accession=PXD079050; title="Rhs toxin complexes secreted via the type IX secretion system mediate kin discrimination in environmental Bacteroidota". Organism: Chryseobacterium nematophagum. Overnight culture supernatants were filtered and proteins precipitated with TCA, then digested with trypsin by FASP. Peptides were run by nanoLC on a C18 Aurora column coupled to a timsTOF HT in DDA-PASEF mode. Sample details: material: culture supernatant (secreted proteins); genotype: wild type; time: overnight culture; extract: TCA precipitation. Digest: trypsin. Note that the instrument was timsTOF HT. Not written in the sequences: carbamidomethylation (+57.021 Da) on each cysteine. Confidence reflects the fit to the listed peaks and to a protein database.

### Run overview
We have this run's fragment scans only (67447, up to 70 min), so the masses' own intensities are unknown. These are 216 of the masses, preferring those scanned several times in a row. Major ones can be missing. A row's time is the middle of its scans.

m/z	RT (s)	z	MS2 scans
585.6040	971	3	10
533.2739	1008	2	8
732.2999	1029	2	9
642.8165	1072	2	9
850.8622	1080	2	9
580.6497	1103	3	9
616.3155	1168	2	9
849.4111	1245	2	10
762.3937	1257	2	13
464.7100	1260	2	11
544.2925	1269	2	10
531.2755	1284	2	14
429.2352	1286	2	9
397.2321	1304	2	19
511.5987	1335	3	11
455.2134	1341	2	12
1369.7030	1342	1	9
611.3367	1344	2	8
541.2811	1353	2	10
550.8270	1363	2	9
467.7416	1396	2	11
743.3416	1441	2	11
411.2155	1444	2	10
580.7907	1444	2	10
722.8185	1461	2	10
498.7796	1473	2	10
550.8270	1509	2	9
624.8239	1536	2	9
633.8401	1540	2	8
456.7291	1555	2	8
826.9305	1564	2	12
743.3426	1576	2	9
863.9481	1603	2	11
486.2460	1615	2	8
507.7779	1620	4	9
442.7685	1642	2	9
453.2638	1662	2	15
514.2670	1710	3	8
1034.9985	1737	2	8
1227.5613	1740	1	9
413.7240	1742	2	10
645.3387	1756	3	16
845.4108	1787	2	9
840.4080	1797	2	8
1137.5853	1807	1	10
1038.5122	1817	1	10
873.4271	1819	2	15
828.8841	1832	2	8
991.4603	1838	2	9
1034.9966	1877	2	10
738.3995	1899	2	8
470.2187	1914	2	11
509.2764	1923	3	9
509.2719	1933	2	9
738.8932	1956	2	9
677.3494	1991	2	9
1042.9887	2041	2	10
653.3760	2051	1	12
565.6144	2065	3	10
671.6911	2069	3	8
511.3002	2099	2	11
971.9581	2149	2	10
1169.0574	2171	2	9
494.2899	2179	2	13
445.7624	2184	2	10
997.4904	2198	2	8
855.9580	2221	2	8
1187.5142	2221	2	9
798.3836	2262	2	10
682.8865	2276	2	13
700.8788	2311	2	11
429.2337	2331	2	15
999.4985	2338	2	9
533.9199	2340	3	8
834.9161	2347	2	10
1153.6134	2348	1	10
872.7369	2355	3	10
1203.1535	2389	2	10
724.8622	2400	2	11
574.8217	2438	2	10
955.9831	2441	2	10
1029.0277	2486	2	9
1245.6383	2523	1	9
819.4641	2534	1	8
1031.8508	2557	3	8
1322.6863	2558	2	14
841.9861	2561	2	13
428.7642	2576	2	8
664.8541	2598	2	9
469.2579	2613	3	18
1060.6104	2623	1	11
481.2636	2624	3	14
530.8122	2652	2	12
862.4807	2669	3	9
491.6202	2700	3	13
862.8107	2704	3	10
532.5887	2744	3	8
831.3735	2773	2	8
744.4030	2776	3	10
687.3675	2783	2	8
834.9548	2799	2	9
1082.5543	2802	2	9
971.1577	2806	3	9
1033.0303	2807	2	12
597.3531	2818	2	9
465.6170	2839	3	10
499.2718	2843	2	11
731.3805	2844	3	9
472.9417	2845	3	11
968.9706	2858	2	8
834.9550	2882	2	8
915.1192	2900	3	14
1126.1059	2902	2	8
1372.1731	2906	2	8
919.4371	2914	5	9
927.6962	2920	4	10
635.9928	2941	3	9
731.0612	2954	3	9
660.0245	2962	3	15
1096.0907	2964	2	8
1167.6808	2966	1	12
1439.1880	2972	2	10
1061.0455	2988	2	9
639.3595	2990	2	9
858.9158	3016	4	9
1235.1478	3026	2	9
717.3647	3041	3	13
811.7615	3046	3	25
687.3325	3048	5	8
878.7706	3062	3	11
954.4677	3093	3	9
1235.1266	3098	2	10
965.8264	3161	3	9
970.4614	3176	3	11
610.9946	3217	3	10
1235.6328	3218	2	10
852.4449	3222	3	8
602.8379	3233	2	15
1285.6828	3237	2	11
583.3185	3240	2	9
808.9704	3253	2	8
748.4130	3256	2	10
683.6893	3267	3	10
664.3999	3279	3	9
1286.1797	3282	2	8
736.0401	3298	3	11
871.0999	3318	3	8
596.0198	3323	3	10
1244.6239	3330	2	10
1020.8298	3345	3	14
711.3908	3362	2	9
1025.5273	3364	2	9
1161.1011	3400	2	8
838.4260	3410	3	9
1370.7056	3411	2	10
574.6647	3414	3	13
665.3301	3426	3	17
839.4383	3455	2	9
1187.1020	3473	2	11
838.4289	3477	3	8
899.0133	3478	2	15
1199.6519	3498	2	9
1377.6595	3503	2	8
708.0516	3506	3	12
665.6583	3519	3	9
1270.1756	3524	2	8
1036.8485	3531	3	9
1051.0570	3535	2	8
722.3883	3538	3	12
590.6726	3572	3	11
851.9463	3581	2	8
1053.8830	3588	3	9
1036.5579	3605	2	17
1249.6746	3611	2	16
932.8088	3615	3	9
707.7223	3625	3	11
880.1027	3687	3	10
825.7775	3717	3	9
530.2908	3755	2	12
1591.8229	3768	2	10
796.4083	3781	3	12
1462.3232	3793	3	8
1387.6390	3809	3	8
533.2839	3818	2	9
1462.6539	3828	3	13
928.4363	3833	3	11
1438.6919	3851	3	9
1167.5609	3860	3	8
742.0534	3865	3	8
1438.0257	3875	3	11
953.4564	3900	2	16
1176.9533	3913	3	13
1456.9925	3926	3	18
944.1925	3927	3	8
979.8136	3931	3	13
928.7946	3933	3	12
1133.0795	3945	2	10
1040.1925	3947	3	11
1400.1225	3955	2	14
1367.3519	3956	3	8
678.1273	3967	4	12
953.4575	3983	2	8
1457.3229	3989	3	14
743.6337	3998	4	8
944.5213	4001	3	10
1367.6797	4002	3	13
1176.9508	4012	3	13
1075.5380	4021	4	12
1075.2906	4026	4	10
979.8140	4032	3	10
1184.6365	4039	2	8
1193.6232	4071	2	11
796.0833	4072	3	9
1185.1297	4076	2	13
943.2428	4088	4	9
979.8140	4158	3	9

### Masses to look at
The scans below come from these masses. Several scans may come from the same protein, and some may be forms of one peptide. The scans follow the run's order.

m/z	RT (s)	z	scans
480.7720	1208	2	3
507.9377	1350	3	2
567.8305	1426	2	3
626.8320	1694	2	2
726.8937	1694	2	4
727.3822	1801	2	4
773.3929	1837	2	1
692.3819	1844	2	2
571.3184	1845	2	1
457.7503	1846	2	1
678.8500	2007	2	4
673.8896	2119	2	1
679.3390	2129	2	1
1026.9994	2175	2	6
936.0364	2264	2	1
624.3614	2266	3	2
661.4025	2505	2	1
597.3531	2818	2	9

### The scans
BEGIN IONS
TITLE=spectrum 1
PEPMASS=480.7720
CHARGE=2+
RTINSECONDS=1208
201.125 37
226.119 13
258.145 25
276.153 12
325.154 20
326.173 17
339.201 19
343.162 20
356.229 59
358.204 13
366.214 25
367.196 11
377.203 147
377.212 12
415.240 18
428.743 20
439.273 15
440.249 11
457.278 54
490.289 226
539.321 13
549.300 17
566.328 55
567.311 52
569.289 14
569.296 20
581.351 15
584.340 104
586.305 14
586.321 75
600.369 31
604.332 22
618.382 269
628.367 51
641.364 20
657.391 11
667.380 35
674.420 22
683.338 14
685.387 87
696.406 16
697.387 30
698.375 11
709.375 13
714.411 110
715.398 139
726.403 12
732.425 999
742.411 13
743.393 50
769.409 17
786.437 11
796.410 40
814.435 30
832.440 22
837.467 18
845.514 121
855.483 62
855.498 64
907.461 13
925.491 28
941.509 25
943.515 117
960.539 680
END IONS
Leading candidate: DINKLTEK
Chance of being right: 0.99
Identified fragments: 276.153 y(2)+ +EK, 377.203 y(3)+ +T, 490.289 y(4)+ +L, 618.382 y(5)+ +K, 732.425 y(6)+ +N, 845.514 y(7)+ +I, 343.162 b(3)+ +DIN, 584.340 b(5)+ +KL, 685.387 b(6)+ +T, 814.435 b(7)+ +E, 258.145 y(2)-H2O+, 600.369 y(5)-H2O+, 714.411 y(6)-H2O+, 715.398 y(6)-NH3+, 358.204 y(6)-NH3++, 325.154 b(3)-H2O+, 566.328 b(5)-H2O+, 567.311 b(5)-NH3+, 667.380 b(6)-H2O+, 796.410 b(7)-H2O+, 201.125 a(2)+, 657.391 a(6)+, 786.437 a(7)+, 960.539 precursor+, 356.229 internal INK, 457.278 internal NKLT

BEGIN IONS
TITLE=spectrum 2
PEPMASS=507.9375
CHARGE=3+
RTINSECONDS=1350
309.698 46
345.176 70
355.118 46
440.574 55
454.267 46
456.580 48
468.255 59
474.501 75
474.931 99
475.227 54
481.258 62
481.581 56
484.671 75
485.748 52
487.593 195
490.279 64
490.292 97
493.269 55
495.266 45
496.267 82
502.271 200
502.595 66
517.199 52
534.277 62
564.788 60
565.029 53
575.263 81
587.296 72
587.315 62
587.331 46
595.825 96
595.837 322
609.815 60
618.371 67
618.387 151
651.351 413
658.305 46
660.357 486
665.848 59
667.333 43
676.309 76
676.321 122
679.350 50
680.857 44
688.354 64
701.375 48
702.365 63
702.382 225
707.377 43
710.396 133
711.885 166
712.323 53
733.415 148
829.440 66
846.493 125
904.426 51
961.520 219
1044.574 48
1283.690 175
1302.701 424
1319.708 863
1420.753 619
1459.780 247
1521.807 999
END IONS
Against scan 1, this peptide measures about 561.26 Da heavier. Recurring here: scan 1's y(4)+ and y(5)+. Moved by the same mass: scan 1's b(3)+ to 904.426 (b(8)+ here).
Leading candidate: TTETKDIN[Deamidated]KLTEK
Chance of being right: 0.99
Identified fragments: 490.292 y(4)+, 618.387 y(5)+ +K, 309.698 y(5)++, 733.415 y(6)+ +N[Deamidated], 846.493 y(7)+ +I, 961.520 y(8)+ +D, 481.258 y(8)++, 595.837 y(10)++ +TK, 1319.708 y(11)+ +E, 660.357 y(11)++, 440.574 y(11)+++, 1420.753 y(12)+ +T, 676.309 b(6)+, 904.426 b(8)+ +IN[Deamidated], 688.354 b(12)++, 587.315 y(10)-NH3++, 651.351 y(11)-H2O++, 702.365 y(12)-NH3++, 658.305 b(6)-H2O+, 564.788 b(10)-NH3++, 679.350 b(12)-H2O++, 502.271 precursor-NH3+++, 1521.807 precursor+, 345.176 internal TKD

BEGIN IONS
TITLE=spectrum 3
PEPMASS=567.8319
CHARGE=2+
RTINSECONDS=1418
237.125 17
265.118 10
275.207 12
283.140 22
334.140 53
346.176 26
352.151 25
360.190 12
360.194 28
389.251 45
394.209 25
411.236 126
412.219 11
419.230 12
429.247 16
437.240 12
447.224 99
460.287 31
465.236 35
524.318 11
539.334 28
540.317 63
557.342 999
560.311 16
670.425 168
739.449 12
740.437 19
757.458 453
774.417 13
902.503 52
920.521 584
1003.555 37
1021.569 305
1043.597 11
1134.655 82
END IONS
Leading candidate: ITYSIPANKK
Chance of being right: 0.99
Identified fragments: 275.207 y(2)+ +KK, 389.251 y(3)+ +N, 460.287 y(4)+ +A, 557.342 y(5)+ +P, 670.425 y(6)+ +I, 757.458 y(7)+ +S, 920.521 y(8)+ +Y, 1021.569 y(9)+ +T, 465.236 b(4)+, 540.317 y(5)-NH3+, 739.449 y(7)-H2O+, 740.437 y(7)-NH3+, 902.503 y(8)-H2O+, 1003.555 y(9)-H2O+, 360.194 b(3)-H2O+, 447.224 b(4)-H2O+, 560.311 b(5)-H2O+, 437.240 a(4)+, 1134.655 precursor+, 237.125 internal TY-CO, 265.118 internal TY, 283.140 internal PAN, 334.140 internal TYS-H2O, 352.151 internal TYS, 411.236 internal PANK

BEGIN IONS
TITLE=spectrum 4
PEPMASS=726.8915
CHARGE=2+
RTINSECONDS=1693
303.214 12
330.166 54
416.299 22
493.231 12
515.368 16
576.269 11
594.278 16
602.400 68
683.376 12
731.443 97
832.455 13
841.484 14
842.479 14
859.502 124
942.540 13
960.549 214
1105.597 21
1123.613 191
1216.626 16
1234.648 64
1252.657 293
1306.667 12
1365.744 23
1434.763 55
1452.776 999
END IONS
Leading candidate: SIEYTQESVLRK
Chance of being right: 0.99
Identified fragments: 303.214 y(2)+ +RK, 416.299 y(3)+ +L, 515.368 y(4)+ +V, 602.400 y(5)+ +S, 731.443 y(6)+ +E, 859.502 y(7)+ +Q, 960.549 y(8)+ +T, 1123.613 y(9)+ +Y, 1252.657 y(10)+ +E, 1365.744 y(11)+ +I, 683.376 y(11)++, 330.166 b(3)+ +SIE, 493.231 b(4)+ +Y, 594.278 b(5)+ +T, 1306.667 b(11)+, 841.484 y(7)-H2O+, 842.479 y(7)-NH3+, 942.540 y(8)-H2O+, 1105.597 y(9)-H2O+, 1234.648 y(10)-H2O+, 576.269 b(5)-H2O+, 1452.776 precursor+

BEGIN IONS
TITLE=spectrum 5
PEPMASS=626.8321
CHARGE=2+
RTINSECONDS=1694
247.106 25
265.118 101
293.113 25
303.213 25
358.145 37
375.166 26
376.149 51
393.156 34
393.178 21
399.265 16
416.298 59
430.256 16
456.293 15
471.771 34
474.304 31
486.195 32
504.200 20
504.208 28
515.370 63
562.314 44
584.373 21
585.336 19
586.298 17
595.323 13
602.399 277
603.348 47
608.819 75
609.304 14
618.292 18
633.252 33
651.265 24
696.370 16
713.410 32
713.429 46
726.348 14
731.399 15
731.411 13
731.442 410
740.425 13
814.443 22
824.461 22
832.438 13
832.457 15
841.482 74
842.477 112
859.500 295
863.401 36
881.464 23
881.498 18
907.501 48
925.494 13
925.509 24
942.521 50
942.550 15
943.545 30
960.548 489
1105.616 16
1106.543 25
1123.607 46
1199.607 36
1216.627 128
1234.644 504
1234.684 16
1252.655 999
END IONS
Relative to scan 4, the neutral mass is about 200.12 Da lighter. The peaks in common include that scan's y(2)+, y(3)+, y(4)+, y(5)+, y(6)+, y(7)+, y(8)+ and y(9)+. Shifted by that mass: that scan's b(4)+ to 293.113 (b(2)+ here), b(11)+ to 1106.543 (b(9)+ here).
Leading candidate: EYTQESVLRK
Chance of being right: 0.99
Identified fragments: 303.213 y(2)+ +RK, 416.298 y(3)+ +L, 515.370 y(4)+ +V, 602.399 y(5)+ +S, 731.442 y(6)+ +E, 859.500 y(7)+ +Q, 430.256 y(7)++, 960.548 y(8)+ +T, 1123.607 y(9)+ +Y, 562.314 y(9)++, 293.113 b(2)+ +EY, 651.265 b(5)+ +TQE, 1106.543 b(9)+, 399.265 y(3)-NH3+, 713.429 y(6)-H2O+, 841.482 y(7)-H2O+, 842.477 y(7)-NH3+, 942.550 y(8)-H2O+, 471.771 y(8)-H2O++, 1105.616 y(9)-H2O+, 376.149 b(3)-H2O+, 504.208 b(4)-H2O+, 633.252 b(5)-H2O+, 265.118 a(2)+, 1252.655 precursor+, 375.166 internal YTQ-H2O, 393.178 internal YTQ, 456.293 internal SVLR

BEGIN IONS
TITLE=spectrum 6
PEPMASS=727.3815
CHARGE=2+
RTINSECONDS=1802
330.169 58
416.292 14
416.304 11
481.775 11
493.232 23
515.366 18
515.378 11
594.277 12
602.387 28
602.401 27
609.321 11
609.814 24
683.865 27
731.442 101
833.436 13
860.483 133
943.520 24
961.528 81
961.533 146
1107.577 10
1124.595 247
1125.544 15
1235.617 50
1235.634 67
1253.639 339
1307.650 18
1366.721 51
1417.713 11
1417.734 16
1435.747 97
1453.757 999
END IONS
Relative to scan 4, the neutral mass is about 0.98 Da heavier. The peaks in common include that scan's b(3)+, b(4)+, b(5)+, y(4)+, y(5)+ and y(6)+. Shifted by that mass: that scan's b(11)+ to 1307.650, y(7)+ to 860.483, y(8)+ to 961.533, y(9)+ to 1124.595, y(10)+ to 1253.639.
Leading candidate: SIEYTQ[Deamidated]ESVLRK
Chance of being right: 0.99
Identified fragments: 515.366 y(4)+, 602.401 y(5)+ +S, 731.442 y(6)+ +E, 860.483 y(7)+ +Q[Deamidated], 961.533 y(8)+ +T, 1124.595 y(9)+ +Y, 1253.639 y(10)+ +E, 1366.721 y(11)+ +I, 683.865 y(11)++, 330.169 b(3)+ +SIE, 493.232 b(4)+ +Y, 594.277 b(5)+ +T, 1307.650 b(11)+, 943.520 y(8)-H2O+, 1107.577 y(9)-NH3+, 1235.634 y(10)-H2O+, 1453.757 precursor+

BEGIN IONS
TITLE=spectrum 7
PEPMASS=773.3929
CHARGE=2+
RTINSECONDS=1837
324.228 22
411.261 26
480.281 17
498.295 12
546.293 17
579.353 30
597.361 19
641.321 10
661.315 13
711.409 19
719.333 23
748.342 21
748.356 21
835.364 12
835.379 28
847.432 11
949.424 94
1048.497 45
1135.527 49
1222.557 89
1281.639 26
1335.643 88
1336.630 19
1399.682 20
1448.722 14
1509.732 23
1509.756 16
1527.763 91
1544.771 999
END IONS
Leading candidate: PLISSVNSSDADNVK
Chance of being right: 0.99
Identified fragments: 546.293 y(5)+, 661.315 y(6)+ +D, 748.342 y(7)+ +S, 835.379 y(8)+ +S, 949.424 y(9)+ +N, 1048.497 y(10)+ +V, 1135.527 y(11)+ +S, 1222.557 y(12)+ +S, 1335.643 y(13)+ +I, 1448.722 y(14)+ +L, 324.228 b(3)+ +PLI, 411.261 b(4)+ +S, 498.295 b(5)+ +S, 597.361 b(6)+ +V, 711.409 b(7)+ +N, 1399.682 b(14)+, 480.281 b(5)-H2O+, 579.353 b(6)-H2O+

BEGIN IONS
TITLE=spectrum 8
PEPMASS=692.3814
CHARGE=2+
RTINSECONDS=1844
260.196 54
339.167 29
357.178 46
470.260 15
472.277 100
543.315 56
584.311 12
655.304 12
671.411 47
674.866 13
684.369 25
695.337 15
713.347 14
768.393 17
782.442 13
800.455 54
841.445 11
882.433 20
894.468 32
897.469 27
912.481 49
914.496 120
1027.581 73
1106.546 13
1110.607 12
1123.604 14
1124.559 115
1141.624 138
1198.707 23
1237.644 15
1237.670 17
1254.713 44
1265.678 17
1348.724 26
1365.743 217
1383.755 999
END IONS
Leading candidate: ELNLNEKAPDIK
Chance of being right: 0.99
Identified fragments: 260.196 y(2)+ +IK, 472.277 y(4)+ +PD, 543.315 y(5)+ +A, 671.411 y(6)+ +K, 800.455 y(7)+ +E, 914.496 y(8)+ +N, 1027.581 y(9)+ +L, 1141.624 y(10)+ +N, 1254.713 y(11)+ +L, 357.178 b(3)+ +ELN, 470.260 b(4)+ +L, 584.311 b(5)+ +N, 713.347 b(6)+ +E, 841.445 b(7)+ +K, 912.481 b(8)+ +A, 1124.559 b(10)+ +PD, 1237.644 b(11)+ +I, 782.442 y(7)-H2O+, 897.469 y(8)-NH3+, 1123.604 y(10)-H2O+, 1237.670 y(11)-NH3+, 339.167 b(3)-H2O+, 695.337 b(6)-H2O+, 894.468 b(8)-H2O+, 1106.546 b(10)-H2O+, 1383.755 precursor+

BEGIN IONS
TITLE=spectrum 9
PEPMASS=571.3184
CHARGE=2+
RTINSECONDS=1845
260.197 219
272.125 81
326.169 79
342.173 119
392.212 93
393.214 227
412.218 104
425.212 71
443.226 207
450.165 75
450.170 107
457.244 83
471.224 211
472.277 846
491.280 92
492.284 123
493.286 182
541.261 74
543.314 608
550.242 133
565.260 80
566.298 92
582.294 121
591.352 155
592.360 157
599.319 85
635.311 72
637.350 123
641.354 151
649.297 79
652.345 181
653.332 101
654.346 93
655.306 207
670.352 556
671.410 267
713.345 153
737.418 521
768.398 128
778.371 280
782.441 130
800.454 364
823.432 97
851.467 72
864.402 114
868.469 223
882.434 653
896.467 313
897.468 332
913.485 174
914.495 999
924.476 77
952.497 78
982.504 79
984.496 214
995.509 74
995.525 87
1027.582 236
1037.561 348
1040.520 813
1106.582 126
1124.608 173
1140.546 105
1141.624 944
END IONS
Against scan 8, the neutral mass is about 242.13 Da lighter. Recurring here: that scan's y(2)+, y(4)+, y(5)+, y(6)+, y(7)+, y(8)+ and y(9)+. Moved by the same mass: scan 8's b(6)+ to 471.224 (b(4)+ here), b(7)+ to 599.319 (b(5)+ here), b(8)+ to 670.352 (b(6)+ here), b(10)+ to 882.434 (b(8)+ here), b(11)+ to 995.509 (b(9)+ here).
Leading candidate: NLNEKAPDIK
Chance of being right: 0.99
Identified fragments: 260.197 y(2)+ +IK, 472.277 y(4)+ +PD, 543.314 y(5)+ +A, 671.410 y(6)+ +K, 800.454 y(7)+ +E, 914.495 y(8)+ +N, 1027.582 y(9)+ +L, 471.224 b(4)+, 599.319 b(5)+ +K, 670.352 b(6)+ +A, 882.434 b(8)+ +PD, 995.509 b(9)+ +I, 782.441 y(7)-H2O+, 392.212 y(7)-NH3++, 897.468 y(8)-NH3+, 582.294 b(5)-NH3+, 652.345 b(6)-H2O+, 653.332 b(6)-NH3+, 443.226 a(4)+, 1141.624 precursor+, 326.169 internal PDI, 412.218 internal KAPD

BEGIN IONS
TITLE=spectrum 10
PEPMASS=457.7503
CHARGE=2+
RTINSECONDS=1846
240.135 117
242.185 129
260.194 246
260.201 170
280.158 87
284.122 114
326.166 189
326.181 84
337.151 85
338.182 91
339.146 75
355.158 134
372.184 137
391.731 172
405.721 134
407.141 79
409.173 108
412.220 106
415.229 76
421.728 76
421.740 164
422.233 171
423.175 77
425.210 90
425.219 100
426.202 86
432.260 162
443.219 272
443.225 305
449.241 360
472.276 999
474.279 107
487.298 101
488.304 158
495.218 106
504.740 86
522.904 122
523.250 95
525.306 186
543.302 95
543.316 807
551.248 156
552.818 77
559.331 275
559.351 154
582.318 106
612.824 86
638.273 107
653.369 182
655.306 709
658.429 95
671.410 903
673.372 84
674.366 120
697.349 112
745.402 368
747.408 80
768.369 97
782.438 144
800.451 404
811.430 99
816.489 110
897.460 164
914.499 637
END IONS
Compared with scan 9, the neutral mass is about 227.14 Da lighter. Shared peaks include scan 9's y(2)+, y(4)+, y(5)+, y(6)+ and y(7)+. Shifted by that mass: scan 9's b(5)+ to 372.184 (b(3)+ here), b(6)+ to 443.225 (b(4)+ here), b(8)+ to 655.306 (b(6)+ here).
Leading candidate: NEKAPDIK
Chance of being right: 0.99
Identified fragments: 260.194 y(2)+ +IK, 472.276 y(4)+ +PD, 543.316 y(5)+ +A, 671.410 y(6)+ +K, 800.451 y(7)+ +E, 372.184 b(3)+ +NEK, 443.225 b(4)+ +A, 655.306 b(6)+ +PD, 242.185 y(2)-H2O+, 525.306 y(5)-H2O+, 782.438 y(7)-H2O+, 391.731 y(7)-H2O++, 355.158 b(3)-NH3+, 425.210 b(4)-H2O+, 426.202 b(4)-NH3+, 523.250 b(5)-NH3+, 638.273 b(6)-NH3+, 415.229 a(4)+, 449.241 precursor-NH3++, 914.499 precursor+, 284.122 internal APD, 412.220 internal KAPD

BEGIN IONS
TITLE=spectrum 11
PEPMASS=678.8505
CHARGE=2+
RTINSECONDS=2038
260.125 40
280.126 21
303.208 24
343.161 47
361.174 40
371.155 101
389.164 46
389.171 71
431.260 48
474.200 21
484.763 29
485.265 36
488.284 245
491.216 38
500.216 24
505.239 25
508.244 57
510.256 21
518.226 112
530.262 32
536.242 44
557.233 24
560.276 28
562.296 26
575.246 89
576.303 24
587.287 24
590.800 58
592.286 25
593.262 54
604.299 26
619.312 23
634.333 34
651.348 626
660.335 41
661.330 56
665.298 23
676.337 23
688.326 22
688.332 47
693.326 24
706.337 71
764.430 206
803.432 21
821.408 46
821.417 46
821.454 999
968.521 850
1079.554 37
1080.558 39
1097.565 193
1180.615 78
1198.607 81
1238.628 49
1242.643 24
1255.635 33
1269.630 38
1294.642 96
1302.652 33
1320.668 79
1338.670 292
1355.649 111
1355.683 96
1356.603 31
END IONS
Leading candidate: TGTEFGIYGQGVK
Chance of being right: 0.99
Identified fragments: 303.208 y(3)+ +GVK, 431.260 y(4)+ +Q, 488.284 y(5)+ +G, 651.348 y(6)+ +Y, 764.430 y(7)+ +I, 821.454 y(8)+ +G, 968.521 y(9)+ +F, 484.763 y(9)++, 1097.565 y(10)+ +E, 1198.607 y(11)+ +T, 1255.635 y(12)+ +G, 260.125 b(3)+ +TGT, 389.164 b(4)+ +E, 536.242 b(5)+ +F, 593.262 b(6)+ +G, 706.337 b(7)+ +I, 1079.554 y(10)-H2O+, 1180.615 y(11)-H2O+, 590.800 y(11)-H2O++, 1238.628 y(12)-NH3+, 619.312 y(12)-H2O++, 371.155 b(4)-H2O+, 518.226 b(5)-H2O+, 575.246 b(6)-H2O+, 688.332 b(7)-H2O+, 361.174 a(4)+, 508.244 a(5)+, 1080.558 y(10)-H2O+ isotope

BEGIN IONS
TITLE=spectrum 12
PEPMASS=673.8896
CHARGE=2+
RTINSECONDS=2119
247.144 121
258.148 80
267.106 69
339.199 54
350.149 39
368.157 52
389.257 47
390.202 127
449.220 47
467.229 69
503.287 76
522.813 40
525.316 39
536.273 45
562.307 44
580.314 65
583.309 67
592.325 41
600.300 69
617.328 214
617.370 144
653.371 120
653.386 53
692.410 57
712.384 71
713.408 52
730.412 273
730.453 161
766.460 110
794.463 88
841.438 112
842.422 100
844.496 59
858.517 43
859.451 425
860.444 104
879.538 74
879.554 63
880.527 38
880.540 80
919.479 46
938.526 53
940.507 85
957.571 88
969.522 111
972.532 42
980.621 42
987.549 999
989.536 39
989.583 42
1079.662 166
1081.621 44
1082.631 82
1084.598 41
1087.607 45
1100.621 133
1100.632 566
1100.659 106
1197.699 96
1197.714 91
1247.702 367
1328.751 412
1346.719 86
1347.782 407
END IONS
Leading candidate: VFIKELNLNEK
Chance of being right: 0.99
Identified fragments: 390.202 y(3)+ +NEK, 503.287 y(4)+ +L, 617.328 y(5)+ +N, 730.412 y(6)+ +L, 859.451 y(7)+ +E, 987.549 y(8)+ +K, 1100.632 y(9)+ +I, 1247.702 y(10)+ +F, 247.144 b(2)+ +VF, 617.370 b(5)+ +IKE, 730.453 b(6)+ +L, 844.496 b(7)+ +N, 957.571 b(8)+ +L, 258.148 y(2)-H2O+, 600.300 y(5)-NH3+, 841.438 y(7)-H2O+, 842.422 y(7)-NH3+, 1082.631 y(9)-H2O+, 592.325 b(10)-NH3++, 389.257 internal FIK

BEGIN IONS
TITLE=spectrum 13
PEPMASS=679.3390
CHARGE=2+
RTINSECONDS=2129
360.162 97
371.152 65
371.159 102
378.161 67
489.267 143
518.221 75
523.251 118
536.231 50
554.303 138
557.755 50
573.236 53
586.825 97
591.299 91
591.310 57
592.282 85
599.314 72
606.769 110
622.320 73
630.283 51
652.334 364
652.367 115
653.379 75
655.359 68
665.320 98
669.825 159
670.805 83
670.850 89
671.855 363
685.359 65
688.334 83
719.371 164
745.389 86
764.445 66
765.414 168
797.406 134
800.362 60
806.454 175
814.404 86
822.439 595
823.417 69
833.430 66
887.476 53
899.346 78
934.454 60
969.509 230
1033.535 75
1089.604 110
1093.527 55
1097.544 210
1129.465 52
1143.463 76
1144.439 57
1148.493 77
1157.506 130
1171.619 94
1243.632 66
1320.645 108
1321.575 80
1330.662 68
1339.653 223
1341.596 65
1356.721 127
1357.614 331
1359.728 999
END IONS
Against scan 11, the neutral mass is about 0.98 Da heavier. Shared peaks include that scan's b(5)+. Shifted by that mass: that scan's y(5)+ to 489.267, y(6)+ to 652.334, y(7)+ to 765.414, y(8)+ to 822.439, y(9)+ to 969.509.
Leading candidate: TGTEFGIYGQ[Deamidated]GVK
Chance of being right: 0.85
Identified fragments: 489.267 y(5)+, 652.334 y(6)+ +Y, 765.414 y(7)+ +I, 822.439 y(8)+ +G, 969.509 y(9)+ +F, 536.231 b(5)+, 591.299 y(11)-H2O++, 371.159 b(4)-H2O+, 518.221 b(5)-H2O+, 688.334 b(7)-H2O+

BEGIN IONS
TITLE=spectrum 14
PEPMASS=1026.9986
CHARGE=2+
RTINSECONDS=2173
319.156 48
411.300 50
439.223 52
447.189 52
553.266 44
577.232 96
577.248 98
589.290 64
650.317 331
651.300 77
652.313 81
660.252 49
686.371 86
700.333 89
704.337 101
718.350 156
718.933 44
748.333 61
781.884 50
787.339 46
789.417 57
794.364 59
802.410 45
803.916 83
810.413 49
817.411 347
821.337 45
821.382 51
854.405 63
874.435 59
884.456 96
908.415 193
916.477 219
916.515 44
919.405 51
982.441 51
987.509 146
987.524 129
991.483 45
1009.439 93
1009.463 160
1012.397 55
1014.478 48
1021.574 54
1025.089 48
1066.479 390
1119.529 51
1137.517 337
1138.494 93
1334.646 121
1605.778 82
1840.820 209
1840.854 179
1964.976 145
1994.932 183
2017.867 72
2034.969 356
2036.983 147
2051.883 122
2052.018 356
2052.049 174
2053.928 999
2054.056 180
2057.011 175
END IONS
Leading candidate: VIMSGTEVVAGTSGNPNYEK
Chance of being right: 0.99
Identified fragments: 439.223 y(3)+ +YEK, 553.266 y(4)+ +N, 650.317 y(5)+ +P, 821.382 y(7)+ +GN, 908.415 y(8)+ +S, 1009.463 y(9)+ +T, 1066.479 y(10)+ +G, 1137.517 y(11)+ +A, 1840.854 y(18)+, 589.290 b(6)+, 718.350 b(7)+ +E, 817.411 b(8)+ +V, 916.477 b(9)+ +V, 987.524 b(10)+ +A, 700.333 b(7)-H2O+, 789.417 a(8)+

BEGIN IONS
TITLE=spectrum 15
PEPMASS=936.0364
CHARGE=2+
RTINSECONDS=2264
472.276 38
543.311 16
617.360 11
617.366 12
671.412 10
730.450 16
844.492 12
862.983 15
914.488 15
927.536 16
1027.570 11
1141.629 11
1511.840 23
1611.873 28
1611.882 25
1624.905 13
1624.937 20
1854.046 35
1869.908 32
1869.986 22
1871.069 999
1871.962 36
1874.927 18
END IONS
Relative to scan 8, this peptide measures about 487.31 Da heavier. The peaks in common include scan 8's y(4)+, y(5)+, y(6)+, y(8)+, y(9)+ and y(10)+. Shifted by that mass: that scan's b(3)+ to 844.492 (b(7)+ here), b(10)+ to 1611.873 (b(14)+ here).
Leading candidate: VFIKELNLNEKAPDIK
Chance of being right: 0.99
Identified fragments: 472.276 y(4)+, 543.311 y(5)+ +A, 671.412 y(6)+ +K, 914.488 y(8)+ +NE, 1027.570 y(9)+ +L, 1141.629 y(10)+ +N, 1511.840 y(13)+ +KEL, 1624.937 y(14)+ +I, 617.366 b(5)+, 730.450 b(6)+ +L, 844.492 b(7)+ +N, 1611.873 b(14)+, 862.983 b(15)++ +I, 1871.069 precursor+

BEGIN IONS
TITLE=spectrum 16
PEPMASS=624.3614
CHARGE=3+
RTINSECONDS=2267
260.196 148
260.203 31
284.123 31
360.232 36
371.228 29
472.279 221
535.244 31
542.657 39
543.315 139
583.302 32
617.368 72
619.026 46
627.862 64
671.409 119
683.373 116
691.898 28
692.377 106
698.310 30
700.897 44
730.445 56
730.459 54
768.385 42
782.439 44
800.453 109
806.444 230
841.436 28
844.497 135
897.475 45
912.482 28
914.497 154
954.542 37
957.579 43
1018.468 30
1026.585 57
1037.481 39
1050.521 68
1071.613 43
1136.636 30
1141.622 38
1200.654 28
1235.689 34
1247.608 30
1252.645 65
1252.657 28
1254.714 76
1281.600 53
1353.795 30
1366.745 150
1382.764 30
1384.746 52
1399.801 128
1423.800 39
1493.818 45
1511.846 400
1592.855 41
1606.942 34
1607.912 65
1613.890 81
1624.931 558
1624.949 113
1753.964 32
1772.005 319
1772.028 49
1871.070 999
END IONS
The same neutral mass as scan 15, at another charge and at about the same time. Shared peaks include scan 15's b(7)+, y(4)+, y(5)+, y(6)+, y(8)+, y(10)+, y(13)+ and y(14)+.
Leading candidate: VFIKELNLNEKAPDIK
Chance of being right: 0.99
Identified fragments: 260.196 y(2)+ +IK, 472.279 y(4)+ +PD, 543.315 y(5)+ +A, 671.409 y(6)+ +K, 800.453 y(7)+ +E, 914.497 y(8)+ +N, 1141.622 y(10)+ +NL, 1254.714 y(11)+ +L, 627.862 y(11)++, 692.377 y(12)++ +E, 1511.846 y(13)+ +K, 1624.931 y(14)+ +I, 1772.005 y(15)+ +F, 360.232 b(3)+ +VFI, 617.368 b(5)+ +KE, 730.445 b(6)+ +L, 844.497 b(7)+ +N, 957.579 b(8)+ +L, 1071.613 b(9)+ +N, 1200.654 b(10)+ +E, 1399.801 b(12)+ +KA, 806.444 b(14)++ +PD, 782.439 y(7)-H2O+, 897.475 y(8)-NH3+, 1366.745 y(12)-NH3+, 683.373 y(12)-H2O++, 1493.818 y(13)-H2O+, 1606.942 y(14)-H2O+, 1607.912 y(14)-NH3+, 1753.964 y(15)-H2O+, 1382.764 b(12)-NH3+, 691.898 b(12)-NH3++, 1871.070 precursor+, 284.123 internal APD, 371.228 internal IKE

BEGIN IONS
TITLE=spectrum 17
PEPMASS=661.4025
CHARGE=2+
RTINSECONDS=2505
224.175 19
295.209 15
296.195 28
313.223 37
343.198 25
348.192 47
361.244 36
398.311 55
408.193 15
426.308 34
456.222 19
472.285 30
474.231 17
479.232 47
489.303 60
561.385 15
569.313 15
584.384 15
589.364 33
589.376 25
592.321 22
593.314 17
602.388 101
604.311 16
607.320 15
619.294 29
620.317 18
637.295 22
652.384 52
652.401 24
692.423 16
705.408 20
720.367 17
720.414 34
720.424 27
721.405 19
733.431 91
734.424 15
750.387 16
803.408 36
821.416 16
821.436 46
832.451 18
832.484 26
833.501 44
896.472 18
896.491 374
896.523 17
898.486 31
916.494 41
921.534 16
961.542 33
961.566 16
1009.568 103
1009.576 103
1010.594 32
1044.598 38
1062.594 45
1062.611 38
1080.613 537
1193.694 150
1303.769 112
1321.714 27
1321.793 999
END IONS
Leading candidate: KIAIYMIQTIK
Chance of being right: 0.99
Identified fragments: 361.244 y(3)+ +TIK, 489.303 y(4)+ +Q, 602.388 y(5)+ +I, 733.431 y(6)+ +M, 896.491 y(7)+ +Y, 1009.576 y(8)+ +I, 1080.613 y(9)+ +A, 1193.694 y(10)+ +I, 313.223 b(3)+ +KIA, 426.308 b(4)+ +I, 589.376 b(5)+ +Y, 720.414 b(6)+ +M, 833.501 b(7)+ +I, 961.566 b(8)+ +Q, 1062.594 b(9)+ +T, 472.285 y(4)-NH3+, 584.384 y(5)-H2O+, 224.175 b(2)-H2O+, 295.209 b(3)-H2O+, 296.195 b(3)-NH3+, 1044.598 b(9)-H2O+, 398.311 a(4)+, 652.401 precursor-H2O++, 1321.793 precursor+, 343.198 internal IQT, 348.192 internal AIY, 408.193 internal IYM, 479.232 internal AIYM

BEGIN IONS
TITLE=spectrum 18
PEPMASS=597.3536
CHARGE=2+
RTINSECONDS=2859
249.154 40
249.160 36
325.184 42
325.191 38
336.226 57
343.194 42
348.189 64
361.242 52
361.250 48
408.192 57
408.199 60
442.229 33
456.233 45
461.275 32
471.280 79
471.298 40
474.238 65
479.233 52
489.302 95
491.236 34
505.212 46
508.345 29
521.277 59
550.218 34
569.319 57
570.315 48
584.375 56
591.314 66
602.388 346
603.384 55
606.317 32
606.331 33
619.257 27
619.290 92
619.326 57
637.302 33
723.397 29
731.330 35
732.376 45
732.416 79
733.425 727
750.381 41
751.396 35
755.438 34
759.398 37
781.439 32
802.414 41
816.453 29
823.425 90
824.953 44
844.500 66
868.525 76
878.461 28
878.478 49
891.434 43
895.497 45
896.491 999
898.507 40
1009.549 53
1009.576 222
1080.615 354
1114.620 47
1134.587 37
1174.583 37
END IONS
Relative to scan 17, the neutral mass is about 128.10 Da lighter. Recurring here: scan 17's y(3)+, y(4)+, y(5)+, y(6)+, y(7)+, y(8)+ and y(9)+. Shifted by that mass: scan 17's b(5)+ to 461.275 (b(4)+ here).
Leading candidate: IAIYMIQTIK
Chance of being right: 0.99
Identified fragments: 361.242 y(3)+ +TIK, 489.302 y(4)+ +Q, 602.388 y(5)+ +I, 733.425 y(6)+ +M, 896.491 y(7)+ +Y, 1009.576 y(8)+ +I, 1080.615 y(9)+ +A, 461.275 b(4)+, 471.298 y(4)-H2O+, 584.375 y(5)-H2O+, 878.478 y(7)-H2O+, 325.184 internal IQT-H2O, 343.194 internal IQT, 348.189 internal AIY, 408.192 internal IYM, 474.238 internal MIQT, 479.233 internal AIYM, 521.277 internal IYMI

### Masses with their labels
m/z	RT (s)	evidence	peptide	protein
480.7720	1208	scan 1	DINKLTEK	Uncharacterized protein (A0A3M7L9A7)
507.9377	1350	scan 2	TTETKDIN[Deamidated]KLTEK	Uncharacterized protein (A0A3M7L9A7)
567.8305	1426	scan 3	ITYSIPANKK	Uncharacterized protein (A0A3M7L9A7)
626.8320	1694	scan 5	EYTQESVLRK	Uncharacterized protein (A0A3M7L9A7)
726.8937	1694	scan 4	SIEYTQESVLRK	Uncharacterized protein (A0A3M7L9A7)
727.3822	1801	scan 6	SIEYTQ[Deamidated]ESVLRK	Uncharacterized protein (A0A3M7L9A7)
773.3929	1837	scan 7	PLISSVNSSDADNVK	Uncharacterized protein (A0A3M7L9A7)
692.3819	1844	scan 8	ELNLNEKAPDIK	Uncharacterized protein (A0A3M7L9A7)
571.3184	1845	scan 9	NLNEKAPDIK	Uncharacterized protein (A0A3M7L9A7)
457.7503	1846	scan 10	NEKAPDIK	Uncharacterized protein (A0A3M7L9A7)
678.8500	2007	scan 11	TGTEFGIYGQGVK	Uncharacterized protein (A0A3M7L9A7)
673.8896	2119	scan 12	VFIKELNLNEK	Uncharacterized protein (A0A3M7L9A7)
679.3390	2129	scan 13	TGTEFGIYGQ[Deamidated]GVK	Uncharacterized protein (A0A3M7L9A7)
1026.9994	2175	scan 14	VIMSGTEVVAGTSGNPNYEK	Uncharacterized protein (A0A3M7L9A7)
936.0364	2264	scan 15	VFIKELNLNEKAPDIK	Uncharacterized protein (A0A3M7L9A7)
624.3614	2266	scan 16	VFIKELNLNEKAPDIK	Uncharacterized protein (A0A3M7L9A7)
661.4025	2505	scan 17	KIAIYMIQTIK	Uncharacterized protein (A0A3M7L9A7)
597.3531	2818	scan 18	IAIYMIQTIK	Uncharacterized protein (A0A3M7L9A7)

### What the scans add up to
- Scans 1, 2, 3, 4, 5, 6, 7, 8, 9, 10, 11, 12, 13, 14, 15, 16, 17 and 18: 15 peptides of Uncharacterized protein (D1632_13200, A0A3M7L9A7). These scans cover residues 151-197, 207-219, 231-263 and 322-337 of its 345 residues.